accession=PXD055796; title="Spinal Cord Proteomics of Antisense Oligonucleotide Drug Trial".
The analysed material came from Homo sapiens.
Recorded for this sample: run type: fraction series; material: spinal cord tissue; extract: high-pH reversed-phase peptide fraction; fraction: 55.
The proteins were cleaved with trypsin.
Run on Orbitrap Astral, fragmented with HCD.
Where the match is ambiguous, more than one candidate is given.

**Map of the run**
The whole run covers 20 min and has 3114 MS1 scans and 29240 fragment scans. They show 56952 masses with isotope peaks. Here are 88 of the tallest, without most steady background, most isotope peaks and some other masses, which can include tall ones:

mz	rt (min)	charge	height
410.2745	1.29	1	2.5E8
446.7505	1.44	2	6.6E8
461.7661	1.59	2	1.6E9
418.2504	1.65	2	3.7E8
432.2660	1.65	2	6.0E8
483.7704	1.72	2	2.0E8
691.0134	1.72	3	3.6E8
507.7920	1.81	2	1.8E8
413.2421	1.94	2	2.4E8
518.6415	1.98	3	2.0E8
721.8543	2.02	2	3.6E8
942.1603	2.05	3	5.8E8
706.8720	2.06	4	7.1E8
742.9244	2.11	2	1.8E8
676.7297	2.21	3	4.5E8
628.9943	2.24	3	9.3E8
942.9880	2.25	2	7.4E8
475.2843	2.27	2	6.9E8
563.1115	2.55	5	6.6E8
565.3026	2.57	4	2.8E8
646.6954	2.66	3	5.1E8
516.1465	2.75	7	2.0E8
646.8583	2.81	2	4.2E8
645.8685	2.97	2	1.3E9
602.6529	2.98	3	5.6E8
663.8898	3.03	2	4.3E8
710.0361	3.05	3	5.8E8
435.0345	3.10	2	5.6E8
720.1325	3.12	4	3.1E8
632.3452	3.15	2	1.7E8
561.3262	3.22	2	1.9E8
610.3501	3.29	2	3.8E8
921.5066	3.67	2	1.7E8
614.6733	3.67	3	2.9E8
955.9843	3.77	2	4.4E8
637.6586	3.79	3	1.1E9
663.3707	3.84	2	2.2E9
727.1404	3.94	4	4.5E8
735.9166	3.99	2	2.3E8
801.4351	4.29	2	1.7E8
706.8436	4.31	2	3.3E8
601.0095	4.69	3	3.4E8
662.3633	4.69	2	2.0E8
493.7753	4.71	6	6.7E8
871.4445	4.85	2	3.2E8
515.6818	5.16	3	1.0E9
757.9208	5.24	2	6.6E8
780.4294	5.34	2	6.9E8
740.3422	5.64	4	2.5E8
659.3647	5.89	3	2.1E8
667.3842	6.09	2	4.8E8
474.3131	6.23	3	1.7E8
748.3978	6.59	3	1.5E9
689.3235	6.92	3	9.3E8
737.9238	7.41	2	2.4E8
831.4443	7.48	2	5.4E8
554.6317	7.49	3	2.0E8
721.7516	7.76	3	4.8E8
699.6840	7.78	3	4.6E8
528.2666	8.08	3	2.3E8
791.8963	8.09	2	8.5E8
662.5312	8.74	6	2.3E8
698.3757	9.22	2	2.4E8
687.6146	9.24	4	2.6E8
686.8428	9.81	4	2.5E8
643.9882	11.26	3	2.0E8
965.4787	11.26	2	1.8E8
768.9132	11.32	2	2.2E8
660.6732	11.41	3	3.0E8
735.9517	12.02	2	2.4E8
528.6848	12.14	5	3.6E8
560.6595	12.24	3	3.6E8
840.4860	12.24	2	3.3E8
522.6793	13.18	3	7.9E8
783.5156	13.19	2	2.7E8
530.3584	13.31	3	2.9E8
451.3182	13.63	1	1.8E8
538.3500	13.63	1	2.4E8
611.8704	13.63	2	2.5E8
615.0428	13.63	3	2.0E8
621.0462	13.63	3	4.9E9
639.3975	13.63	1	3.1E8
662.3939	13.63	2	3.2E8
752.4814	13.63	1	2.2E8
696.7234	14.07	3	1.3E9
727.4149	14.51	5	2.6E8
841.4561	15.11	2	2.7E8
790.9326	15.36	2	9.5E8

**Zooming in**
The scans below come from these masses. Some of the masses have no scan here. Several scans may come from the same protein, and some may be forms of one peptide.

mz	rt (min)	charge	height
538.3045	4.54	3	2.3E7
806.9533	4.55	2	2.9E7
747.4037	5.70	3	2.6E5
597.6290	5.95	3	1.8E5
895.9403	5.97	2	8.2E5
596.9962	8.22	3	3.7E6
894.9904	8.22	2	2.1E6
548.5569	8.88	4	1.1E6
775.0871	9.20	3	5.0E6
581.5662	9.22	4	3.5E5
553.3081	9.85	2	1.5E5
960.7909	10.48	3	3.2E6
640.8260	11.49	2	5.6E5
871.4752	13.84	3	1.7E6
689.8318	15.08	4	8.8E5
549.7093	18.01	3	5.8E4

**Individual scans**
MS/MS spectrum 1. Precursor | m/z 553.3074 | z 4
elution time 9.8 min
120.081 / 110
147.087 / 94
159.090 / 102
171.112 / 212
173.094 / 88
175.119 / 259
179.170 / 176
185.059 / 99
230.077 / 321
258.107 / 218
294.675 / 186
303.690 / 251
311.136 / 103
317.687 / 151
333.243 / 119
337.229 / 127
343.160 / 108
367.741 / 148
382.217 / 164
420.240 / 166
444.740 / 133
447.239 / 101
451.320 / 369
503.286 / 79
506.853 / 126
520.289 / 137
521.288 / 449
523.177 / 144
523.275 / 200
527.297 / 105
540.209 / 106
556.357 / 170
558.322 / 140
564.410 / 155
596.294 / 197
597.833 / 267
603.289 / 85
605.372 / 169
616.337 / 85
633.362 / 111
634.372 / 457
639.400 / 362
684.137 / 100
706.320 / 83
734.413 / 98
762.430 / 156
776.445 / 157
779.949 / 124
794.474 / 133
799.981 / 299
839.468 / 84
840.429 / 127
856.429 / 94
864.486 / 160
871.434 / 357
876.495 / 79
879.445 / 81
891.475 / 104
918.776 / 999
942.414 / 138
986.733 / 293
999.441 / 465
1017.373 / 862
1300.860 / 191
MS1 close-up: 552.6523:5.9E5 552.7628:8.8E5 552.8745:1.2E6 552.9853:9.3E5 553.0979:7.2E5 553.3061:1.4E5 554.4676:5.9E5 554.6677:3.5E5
Peptide matches:
1. [TMTpro]-DTLQEANDILN[Deamidated]NLK[TMTpro] - low, 45%
2. [TMTpro]-DTLQEANDILNN[Deamidated]LK[TMTpro] - low, 45%
From: Laminin subunit gamma-1 (LAMC1, P11047)
Peak labels for the first candidate:
| m/z | ion |
|---|---|
| 420.24 | b1 |
| 451.32 | y1 |
| 521.29 | b2 |
| 564.41 | y2 |
| 634.37 | b3 |
| 762.43 | b4 |
| 776.45 | y4-NH3 |
| 891.48 | b5 |

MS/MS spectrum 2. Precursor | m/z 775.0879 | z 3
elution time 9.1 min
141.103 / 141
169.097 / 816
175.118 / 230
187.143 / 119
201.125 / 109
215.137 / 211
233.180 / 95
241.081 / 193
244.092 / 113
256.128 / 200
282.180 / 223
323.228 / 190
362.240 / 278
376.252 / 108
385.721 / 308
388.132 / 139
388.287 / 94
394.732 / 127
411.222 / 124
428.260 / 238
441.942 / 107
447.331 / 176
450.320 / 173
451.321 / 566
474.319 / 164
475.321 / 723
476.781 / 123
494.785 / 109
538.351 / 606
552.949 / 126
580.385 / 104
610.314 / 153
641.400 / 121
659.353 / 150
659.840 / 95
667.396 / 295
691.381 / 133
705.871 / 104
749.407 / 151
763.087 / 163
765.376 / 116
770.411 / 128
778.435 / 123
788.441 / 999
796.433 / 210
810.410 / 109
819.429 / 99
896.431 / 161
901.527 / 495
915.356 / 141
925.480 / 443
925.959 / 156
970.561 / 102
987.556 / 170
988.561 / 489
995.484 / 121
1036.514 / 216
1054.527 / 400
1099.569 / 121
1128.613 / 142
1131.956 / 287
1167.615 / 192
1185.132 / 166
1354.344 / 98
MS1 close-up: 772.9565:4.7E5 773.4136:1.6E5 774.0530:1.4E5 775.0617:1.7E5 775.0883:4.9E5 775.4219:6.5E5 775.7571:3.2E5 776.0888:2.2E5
Peptide matches:
1. [TMTpro]-GLPSELSPAIEEEESK[TMTpro] - high, 99%
From: Inositol 1,4,5-triphosphate receptor associated 1 (IRAG1, Q9Y6F6)
Peak labels:
| m/z | ion |
|---|---|
| 141.10 | int PA-CO |
| 169.10 | int PA |
| 201.13 | int LS |
| 256.13 | int SPA |
| 282.18 | int PAI |
| 362.24 | b1 |
| 411.22 | int PAIE |
| 447.33 | a2 |
| 451.32 | y1 |
| 475.32 | b2 |
| 538.35 | y2 |
| 641.40 | b4-H2O |
| 659.35 | y9-H2O²⁺ |
| 659.84 | y9-NH3²⁺ |
| 667.40 | y3 |
| 778.44 | y4-H2O |
| 788.44 | b5 |
| 796.43 | y4 |
| 901.53 | b6 |
| 925.48 | y5 |
| 970.56 | b7-H2O |
| 988.56 | b7 |
| 1036.51 | y6-H2O |
| 1054.53 | y6 |
| 1167.62 | y7 |

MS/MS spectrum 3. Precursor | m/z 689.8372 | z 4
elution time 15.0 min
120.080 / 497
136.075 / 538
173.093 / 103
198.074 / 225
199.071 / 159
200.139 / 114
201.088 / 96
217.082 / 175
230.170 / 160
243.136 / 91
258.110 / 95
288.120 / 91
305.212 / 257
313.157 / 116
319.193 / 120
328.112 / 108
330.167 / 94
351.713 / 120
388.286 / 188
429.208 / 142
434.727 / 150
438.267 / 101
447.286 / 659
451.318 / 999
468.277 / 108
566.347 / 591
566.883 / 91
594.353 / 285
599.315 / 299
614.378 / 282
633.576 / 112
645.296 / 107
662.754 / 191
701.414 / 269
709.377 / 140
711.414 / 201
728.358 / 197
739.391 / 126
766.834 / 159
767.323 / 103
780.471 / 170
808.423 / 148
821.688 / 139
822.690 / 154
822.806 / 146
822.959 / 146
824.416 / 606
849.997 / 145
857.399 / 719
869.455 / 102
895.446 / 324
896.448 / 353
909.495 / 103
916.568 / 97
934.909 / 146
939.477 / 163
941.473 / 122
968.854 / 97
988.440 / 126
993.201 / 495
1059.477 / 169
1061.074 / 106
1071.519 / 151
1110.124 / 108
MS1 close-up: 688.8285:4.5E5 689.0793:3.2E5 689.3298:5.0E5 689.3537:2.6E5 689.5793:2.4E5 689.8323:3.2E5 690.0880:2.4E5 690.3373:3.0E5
Peptide matches:
1. [TMTpro]-YMEEMADTADAIEMATLDK[TMTpro] - high, 99%
From: Dynactin subunit 1 (DCTN1, Q14203)
Peak labels:
| m/z | ion |
|---|---|
| 136.08 | imm. Y |
| 288.12 | int ADT |
| 305.21 | cleaved tag |
| 330.17 | int TLD |
| 451.32 | y1 |
| 468.28 | b1 |
| 566.35 | y2 |
| 599.32 | b2 |
| 728.36 | b3 |
| 780.47 | y4 |
| 857.40 | b4 |
| 988.44 | b5 |
| 1059.48 | b6 |

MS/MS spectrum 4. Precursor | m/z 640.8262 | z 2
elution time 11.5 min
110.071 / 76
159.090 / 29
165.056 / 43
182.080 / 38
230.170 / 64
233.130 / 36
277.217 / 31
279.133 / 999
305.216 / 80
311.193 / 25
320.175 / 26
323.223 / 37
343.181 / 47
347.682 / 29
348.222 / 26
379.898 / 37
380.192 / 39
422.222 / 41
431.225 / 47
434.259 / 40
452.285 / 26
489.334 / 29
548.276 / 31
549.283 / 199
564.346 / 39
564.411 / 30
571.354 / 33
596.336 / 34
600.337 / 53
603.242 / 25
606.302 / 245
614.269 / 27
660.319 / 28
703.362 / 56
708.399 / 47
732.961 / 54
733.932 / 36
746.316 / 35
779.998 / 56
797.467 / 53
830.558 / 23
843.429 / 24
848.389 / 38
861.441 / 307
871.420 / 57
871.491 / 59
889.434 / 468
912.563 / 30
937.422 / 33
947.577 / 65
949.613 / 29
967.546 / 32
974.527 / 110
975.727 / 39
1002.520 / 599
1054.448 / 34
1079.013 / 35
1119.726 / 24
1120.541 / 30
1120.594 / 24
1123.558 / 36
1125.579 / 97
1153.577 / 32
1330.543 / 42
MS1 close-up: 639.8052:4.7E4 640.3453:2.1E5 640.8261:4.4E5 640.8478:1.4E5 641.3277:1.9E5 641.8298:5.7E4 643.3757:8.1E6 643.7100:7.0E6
Peptide matches:
1. [TMTpro]-EDGPWIPY - high, 99%
From: Laminin subunit gamma-1 (LAMC1, P11047)
Peak labels:
| m/z | ion |
|---|---|
| 159.09 | imm. W |
| 182.08 | y1 |
| 279.13 | y2 |
| 305.22 | cleaved tag |
| 434.26 | b1 |
| 549.28 | b2 |
| 606.30 | b3 |
| 703.36 | b4 |
| 861.44 | a5 |
| 871.42 | b5-H2O |
| 889.43 | b5 |
| 974.53 | a6 |
| 1002.52 | b6 |

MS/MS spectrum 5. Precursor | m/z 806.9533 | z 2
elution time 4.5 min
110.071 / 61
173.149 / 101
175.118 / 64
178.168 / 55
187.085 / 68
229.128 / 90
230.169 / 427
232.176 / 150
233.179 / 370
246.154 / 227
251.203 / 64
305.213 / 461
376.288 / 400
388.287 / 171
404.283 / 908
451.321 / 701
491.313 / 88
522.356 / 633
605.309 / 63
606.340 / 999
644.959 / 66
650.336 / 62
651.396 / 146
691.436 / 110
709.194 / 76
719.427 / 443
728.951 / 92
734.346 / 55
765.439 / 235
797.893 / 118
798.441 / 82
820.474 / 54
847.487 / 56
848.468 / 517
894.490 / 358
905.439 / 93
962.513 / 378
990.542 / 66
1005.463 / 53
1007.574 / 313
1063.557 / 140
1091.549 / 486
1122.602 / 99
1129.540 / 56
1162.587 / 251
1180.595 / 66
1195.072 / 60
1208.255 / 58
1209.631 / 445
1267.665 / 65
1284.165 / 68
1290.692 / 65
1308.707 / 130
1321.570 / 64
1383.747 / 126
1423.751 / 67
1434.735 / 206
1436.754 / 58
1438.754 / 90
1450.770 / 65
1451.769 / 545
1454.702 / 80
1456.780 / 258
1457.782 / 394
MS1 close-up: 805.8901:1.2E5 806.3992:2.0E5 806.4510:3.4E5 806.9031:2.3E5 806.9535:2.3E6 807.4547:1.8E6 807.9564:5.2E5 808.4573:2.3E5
Peptide matches:
1. [TMTpro]-VSDLENEAK[TMTpro] - high, 99%
From: Laminin subunit gamma-1 (LAMC1, P11047)
Peak labels:
| m/z | ion |
|---|---|
| 305.21 | cleaved tag |
| 376.29 | a1 |
| 404.28 | b1 |
| 451.32 | y1 |
| 491.31 | b2 |
| 522.36 | y2 |
| 605.31 | y8²⁺ |
| 606.34 | b3 |
| 651.40 | y3 |
| 691.44 | a4 |
| 719.43 | b4 |
| 765.44 | y4 |
| 798.44 | precursor-NH3²⁺ |
| 820.47 | a5 |
| 848.47 | b5 |
| 894.49 | y5 |
| 962.51 | b6 |
| 990.54 | y6-NH3 |
| 1007.57 | y6 |
| 1063.56 | a7 |
| 1091.55 | b7 |
| 1122.60 | y7 |
| 1162.59 | b8 |
| 1209.63 | y8 |

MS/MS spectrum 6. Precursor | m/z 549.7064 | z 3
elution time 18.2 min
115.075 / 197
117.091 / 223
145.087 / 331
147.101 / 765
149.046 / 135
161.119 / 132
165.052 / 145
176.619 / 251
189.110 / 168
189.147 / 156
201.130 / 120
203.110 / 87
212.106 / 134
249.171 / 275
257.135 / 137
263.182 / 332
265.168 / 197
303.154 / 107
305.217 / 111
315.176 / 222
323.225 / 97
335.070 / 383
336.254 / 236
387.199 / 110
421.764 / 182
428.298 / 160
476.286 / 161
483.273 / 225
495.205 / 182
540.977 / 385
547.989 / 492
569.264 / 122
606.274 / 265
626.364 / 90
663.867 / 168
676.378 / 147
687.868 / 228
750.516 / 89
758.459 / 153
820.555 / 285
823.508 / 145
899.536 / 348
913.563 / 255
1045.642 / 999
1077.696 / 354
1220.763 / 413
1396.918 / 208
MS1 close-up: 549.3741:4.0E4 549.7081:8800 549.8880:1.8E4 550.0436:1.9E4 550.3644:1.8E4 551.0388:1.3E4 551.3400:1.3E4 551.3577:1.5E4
Peptide matches: not identified

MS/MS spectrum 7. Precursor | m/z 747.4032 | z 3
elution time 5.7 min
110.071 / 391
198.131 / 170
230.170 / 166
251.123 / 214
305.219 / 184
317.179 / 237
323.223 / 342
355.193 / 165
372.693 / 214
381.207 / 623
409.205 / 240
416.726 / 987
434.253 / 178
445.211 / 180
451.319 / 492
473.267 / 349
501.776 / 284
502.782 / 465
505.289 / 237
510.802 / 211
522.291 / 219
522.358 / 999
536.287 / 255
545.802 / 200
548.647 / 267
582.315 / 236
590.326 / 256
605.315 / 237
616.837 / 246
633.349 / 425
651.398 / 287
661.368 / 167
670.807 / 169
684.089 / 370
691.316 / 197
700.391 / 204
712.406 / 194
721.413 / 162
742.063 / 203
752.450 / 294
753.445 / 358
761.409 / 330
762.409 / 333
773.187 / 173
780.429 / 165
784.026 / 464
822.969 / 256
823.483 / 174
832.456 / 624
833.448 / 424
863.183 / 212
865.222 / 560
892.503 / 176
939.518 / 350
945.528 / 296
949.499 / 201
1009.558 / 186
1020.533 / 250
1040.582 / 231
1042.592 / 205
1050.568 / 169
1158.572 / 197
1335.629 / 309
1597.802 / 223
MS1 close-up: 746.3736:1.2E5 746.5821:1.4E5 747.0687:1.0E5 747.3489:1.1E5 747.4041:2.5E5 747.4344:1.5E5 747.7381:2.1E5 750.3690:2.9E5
Peptide matches:
1. [TMTpro]-EAQQALGSAAADATEAK[TMTpro] - high, 99%
From: Laminin subunit gamma-1 (LAMC1, P11047)
Peak labels:
| m/z | ion |
|---|---|
| 434.25 | b1 |
| 451.32 | y1 |
| 505.29 | b2 |
| 522.36 | y2 |
| 633.35 | b3 |
| 651.40 | y3 |
| 752.45 | y4 |
| 761.41 | b4 |
| 823.48 | y5 |
| 832.46 | b5 |
| 945.53 | b6 |
| 1009.56 | y7 |

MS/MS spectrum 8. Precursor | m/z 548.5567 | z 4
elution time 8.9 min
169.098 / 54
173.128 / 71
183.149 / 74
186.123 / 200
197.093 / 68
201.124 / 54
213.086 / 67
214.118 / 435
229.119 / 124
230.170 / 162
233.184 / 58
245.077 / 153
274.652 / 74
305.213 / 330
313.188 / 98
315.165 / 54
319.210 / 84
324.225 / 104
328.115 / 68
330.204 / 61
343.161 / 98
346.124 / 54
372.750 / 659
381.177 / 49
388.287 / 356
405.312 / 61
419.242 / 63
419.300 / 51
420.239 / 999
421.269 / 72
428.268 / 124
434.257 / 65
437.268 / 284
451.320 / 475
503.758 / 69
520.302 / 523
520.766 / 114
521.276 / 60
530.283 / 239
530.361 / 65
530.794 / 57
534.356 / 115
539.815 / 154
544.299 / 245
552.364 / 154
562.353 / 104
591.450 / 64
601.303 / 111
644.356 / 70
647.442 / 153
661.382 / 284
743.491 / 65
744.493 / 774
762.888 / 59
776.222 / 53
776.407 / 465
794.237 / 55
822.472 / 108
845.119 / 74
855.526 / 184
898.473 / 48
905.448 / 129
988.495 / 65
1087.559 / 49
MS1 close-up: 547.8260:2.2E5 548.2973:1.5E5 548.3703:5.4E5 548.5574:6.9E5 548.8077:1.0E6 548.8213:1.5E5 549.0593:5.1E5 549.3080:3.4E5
Peptide matches:
1. [TMTpro]-DQLDETVNVEPLT[Dehydrated]K[TMTpro] - medium, 65%
From: Dynactin subunit 1 (DCTN1, Q14203), if the peptide is right
Peak labels:
| m/z | ion |
|---|---|
| 173.13 | int TV-CO |
| 186.12 | int VN-CO |
| 201.12 | int TV |
| 214.12 | int VN |
| 229.12 | int LD |
| 245.08 | int DE |
| 305.21 | cleaved tag |
| 313.19 | int VNV |
| 315.17 | int TVN |
| 324.23 | y3²⁺ |
| 328.12 | int DET-H2O |
| 343.16 | int NVE |
| 346.12 | int DET |
| 372.75 | y4²⁺ |
| 420.24 | b1 |
| 428.27 | y5-H2O²⁺ |
| 437.27 | y5²⁺ |
| 451.32 | y1 |
| 520.30 | a2 |
| 530.28 | b2-H2O |
| 534.36 | y2 |
| 544.30 | precursor-NH3⁴⁺ |
| 644.36 | b3-NH3 |
| 647.44 | y3 |
| 661.38 | b3 |
| 744.49 | y4 |
| 776.41 | b4 |
| 822.47 | y12²⁺ |
| 855.53 | y5-H2O |
| 905.45 | b5 |
| 988.50 | b6-H2O |
| 1087.56 | b7-H2O |

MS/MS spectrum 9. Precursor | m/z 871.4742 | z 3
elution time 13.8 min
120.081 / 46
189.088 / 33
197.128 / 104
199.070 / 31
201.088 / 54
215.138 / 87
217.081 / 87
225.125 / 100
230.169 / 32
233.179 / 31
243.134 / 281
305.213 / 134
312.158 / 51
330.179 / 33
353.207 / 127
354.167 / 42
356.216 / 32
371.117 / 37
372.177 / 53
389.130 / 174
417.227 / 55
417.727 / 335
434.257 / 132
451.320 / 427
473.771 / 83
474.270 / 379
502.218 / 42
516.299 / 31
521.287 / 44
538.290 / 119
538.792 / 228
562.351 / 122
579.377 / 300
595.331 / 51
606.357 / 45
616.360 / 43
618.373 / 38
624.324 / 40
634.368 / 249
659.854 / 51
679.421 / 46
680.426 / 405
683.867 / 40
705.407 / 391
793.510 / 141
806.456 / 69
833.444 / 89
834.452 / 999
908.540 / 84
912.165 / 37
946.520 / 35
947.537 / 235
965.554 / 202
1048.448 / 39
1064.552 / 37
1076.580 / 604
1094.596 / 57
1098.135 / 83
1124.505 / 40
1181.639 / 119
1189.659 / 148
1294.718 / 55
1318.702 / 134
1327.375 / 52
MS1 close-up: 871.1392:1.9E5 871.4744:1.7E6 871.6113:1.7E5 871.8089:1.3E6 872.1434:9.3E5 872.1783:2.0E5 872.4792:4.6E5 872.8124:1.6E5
Peptide matches:
1. [TMTpro]-ESLAELELELSEGDITQK[TMTpro] - high, 99%
From: Disco-interacting protein 2 homolog A (DIP2A, Q14689)
Peak labels:
| m/z | ion |
|---|---|
| 189.09 | int SE-CO |
| 197.13 | int IT-H2O |
| 199.07 | int SE-H2O |
| 201.09 | int AE |
| 215.14 | int IT |
| 217.08 | int SE |
| 225.13 | int EL-H2O |
| 243.13 | int EL |
| 305.21 | cleaved tag |
| 354.17 | int ELE-H2O |
| 356.22 | int LEL |
| 372.18 | int ELE |
| 389.13 | int SEGD |
| 434.26 | b1 |
| 451.32 | y1 |
| 521.29 | b2 |
| 538.79 | y7-H2O²⁺ |
| 562.35 | y2-NH3 |
| 579.38 | y2 |
| 616.36 | b3-H2O |
| 634.37 | b3 |
| 680.43 | y3 |
| 705.41 | b4 |
| 793.51 | y4 |
| 806.46 | a5 |
| 833.44 | y12²⁺ |
| 834.45 | b5 |
| 908.54 | y5 |
| 947.54 | b6 |
| 965.55 | y6 |
| 1076.58 | b7 |
| 1094.60 | y7 |
| 1181.64 | y8 |
| 1189.66 | b8 |
| 1294.72 | y9 |
| 1318.70 | b9 |

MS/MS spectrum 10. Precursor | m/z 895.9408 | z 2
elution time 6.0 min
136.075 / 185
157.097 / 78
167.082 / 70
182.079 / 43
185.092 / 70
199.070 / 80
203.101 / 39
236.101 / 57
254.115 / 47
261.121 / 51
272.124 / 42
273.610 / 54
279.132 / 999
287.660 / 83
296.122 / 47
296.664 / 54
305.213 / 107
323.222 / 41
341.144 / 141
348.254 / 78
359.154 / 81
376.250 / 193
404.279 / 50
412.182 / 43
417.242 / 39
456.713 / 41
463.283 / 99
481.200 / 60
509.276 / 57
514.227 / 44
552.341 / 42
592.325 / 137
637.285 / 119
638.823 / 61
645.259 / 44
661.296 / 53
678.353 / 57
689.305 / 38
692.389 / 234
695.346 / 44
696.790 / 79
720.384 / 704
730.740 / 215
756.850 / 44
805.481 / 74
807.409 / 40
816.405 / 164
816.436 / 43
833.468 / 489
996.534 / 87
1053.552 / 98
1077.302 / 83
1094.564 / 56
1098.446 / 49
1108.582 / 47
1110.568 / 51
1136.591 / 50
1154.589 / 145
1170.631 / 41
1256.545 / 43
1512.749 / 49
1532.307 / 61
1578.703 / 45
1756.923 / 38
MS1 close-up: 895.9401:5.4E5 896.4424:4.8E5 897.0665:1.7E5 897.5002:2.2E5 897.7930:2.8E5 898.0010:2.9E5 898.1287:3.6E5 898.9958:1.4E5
Peptide matches:
1. [TMTpro]-ASEQIYGTPSSSPY - high, 99%
From: Dynactin subunit 1 (DCTN1, Q14203)
Peak labels:
| m/z | ion |
|---|---|
| 136.08 | imm. Y |
| 157.10 | int PS-CO |
| 167.08 | int PS-H2O |
| 182.08 | y1 |
| 185.09 | int PS |
| 254.12 | int PSS-H2O |
| 261.12 | y2-H2O |
| 272.12 | int PSS |
| 279.13 | y2 |
| 305.21 | cleaved tag |
| 348.25 | a1 |
| 359.15 | int PSSS |
| 376.25 | b1 |
| 463.28 | b2 |
| 592.33 | b3 |
| 637.29 | y6 |
| 692.39 | a4 |
| 720.38 | b4 |
| 816.44 | b5-NH3 |
| 833.47 | b5 |
| 996.53 | b6 |
| 1053.55 | b7 |
| 1136.59 | b8-H2O |
| 1154.59 | b8 |
| 1512.75 | b12 |

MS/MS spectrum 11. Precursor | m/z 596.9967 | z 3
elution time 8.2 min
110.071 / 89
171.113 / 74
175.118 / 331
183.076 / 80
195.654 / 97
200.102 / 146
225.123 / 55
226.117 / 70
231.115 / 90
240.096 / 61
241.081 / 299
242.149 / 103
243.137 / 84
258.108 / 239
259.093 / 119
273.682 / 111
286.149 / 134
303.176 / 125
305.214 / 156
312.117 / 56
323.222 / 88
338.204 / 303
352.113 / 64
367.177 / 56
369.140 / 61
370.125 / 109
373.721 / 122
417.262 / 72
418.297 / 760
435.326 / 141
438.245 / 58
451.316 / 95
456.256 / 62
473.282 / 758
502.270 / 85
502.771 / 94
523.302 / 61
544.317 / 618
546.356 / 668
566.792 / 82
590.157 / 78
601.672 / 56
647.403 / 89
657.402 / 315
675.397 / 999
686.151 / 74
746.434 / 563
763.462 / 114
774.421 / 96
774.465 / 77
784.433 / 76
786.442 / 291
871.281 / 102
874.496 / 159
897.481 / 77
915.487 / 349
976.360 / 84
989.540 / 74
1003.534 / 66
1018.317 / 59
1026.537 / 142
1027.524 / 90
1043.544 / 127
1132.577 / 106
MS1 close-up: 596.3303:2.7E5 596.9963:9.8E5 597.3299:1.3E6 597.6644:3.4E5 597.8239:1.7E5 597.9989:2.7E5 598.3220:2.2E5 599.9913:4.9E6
Peptide matches:
1. [TMTpro]-LQEAQEELAGLQR - high, 99%
From: CAP-Gly domain-containing linker protein 2 (CLIP2, Q9UDT6)
Peak labels:
| m/z | ion |
|---|---|
| 171.11 | int GL |
| 175.12 | y1 |
| 200.10 | int AQ |
| 240.10 | int QE-H2O |
| 241.08 | int EE-H2O |
| 242.15 | int LQ |
| 258.11 | int QE |
| 259.09 | int EE |
| 286.15 | y2-NH3 |
| 303.18 | y2 |
| 305.21 | cleaved tag |
| 418.30 | b1 |
| 456.26 | y4-NH3 |
| 473.28 | y4 |
| 544.32 | y5 |
| 546.36 | b2 |
| 647.40 | a3 |
| 657.40 | y6 |
| 675.40 | b3 |
| 746.43 | b4 |
| 786.44 | y7 |
| 874.50 | b5 |
| 897.48 | y8-H2O |
| 915.49 | y8 |
| 1003.53 | b6 |
| 1043.54 | y9 |
| 1132.58 | b7 |

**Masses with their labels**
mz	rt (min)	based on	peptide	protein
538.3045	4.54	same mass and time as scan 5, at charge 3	[TMTpro]-VSDLENEAK[TMTpro]	LAMC1
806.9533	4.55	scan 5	[TMTpro]-VSDLENEAK[TMTpro]	LAMC1
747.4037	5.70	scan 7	[TMTpro]-EAQQALGSAAADATEAK[TMTpro]	LAMC1
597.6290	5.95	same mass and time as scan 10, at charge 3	[TMTpro]-ASEQIYGTPSSSPY	DCTN1
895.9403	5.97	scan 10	[TMTpro]-ASEQIYGTPSSSPY	DCTN1
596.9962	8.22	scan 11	[TMTpro]-LQEAQEELAGLQR	CLIP2
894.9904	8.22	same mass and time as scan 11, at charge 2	[TMTpro]-LQEAQEELAGLQR	CLIP2
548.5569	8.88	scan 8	[TMTpro]-DQLDETVNVEPLT[Dehydrated]K[TMTpro] (uncertain)	DCTN1, if the peptide is right
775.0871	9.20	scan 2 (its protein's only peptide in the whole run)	[TMTpro]-GLPSELSPAIEEEESK[TMTpro]	IRAG1 (rests on one peptide)
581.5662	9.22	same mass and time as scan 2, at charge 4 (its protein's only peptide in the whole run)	[TMTpro]-GLPSELSPAIEEEESK[TMTpro]	IRAG1 (rests on one peptide)
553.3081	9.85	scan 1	[TMTpro]-DTLQEANDILN[Deamidated]NLK[TMTpro] (uncertain)	LAMC1
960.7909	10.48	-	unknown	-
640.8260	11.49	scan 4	[TMTpro]-EDGPWIPY	LAMC1
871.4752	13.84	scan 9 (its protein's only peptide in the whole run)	[TMTpro]-ESLAELELELSEGDITQK[TMTpro]	DIP2A (rests on one peptide)
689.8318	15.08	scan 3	[TMTpro]-YMEEMADTADAIEMATLDK[TMTpro]	DCTN1
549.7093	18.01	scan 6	unknown	-

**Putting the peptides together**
- Scans 1, 4, 5 and 7: 4 peptides of Laminin subunit gamma-1 (LAMC1, P11047). These scans cover residues 168-175, 1358-1371, 1407-1423 and 1558-1566 of its 1609 residues.
- Scans 3 and 10: 2 peptides of Dynactin subunit 1 (DCTN1, Q14203). These scans cover residues 293-311 and 873-886 of its 1278 residues. Scan 8 may belong here too.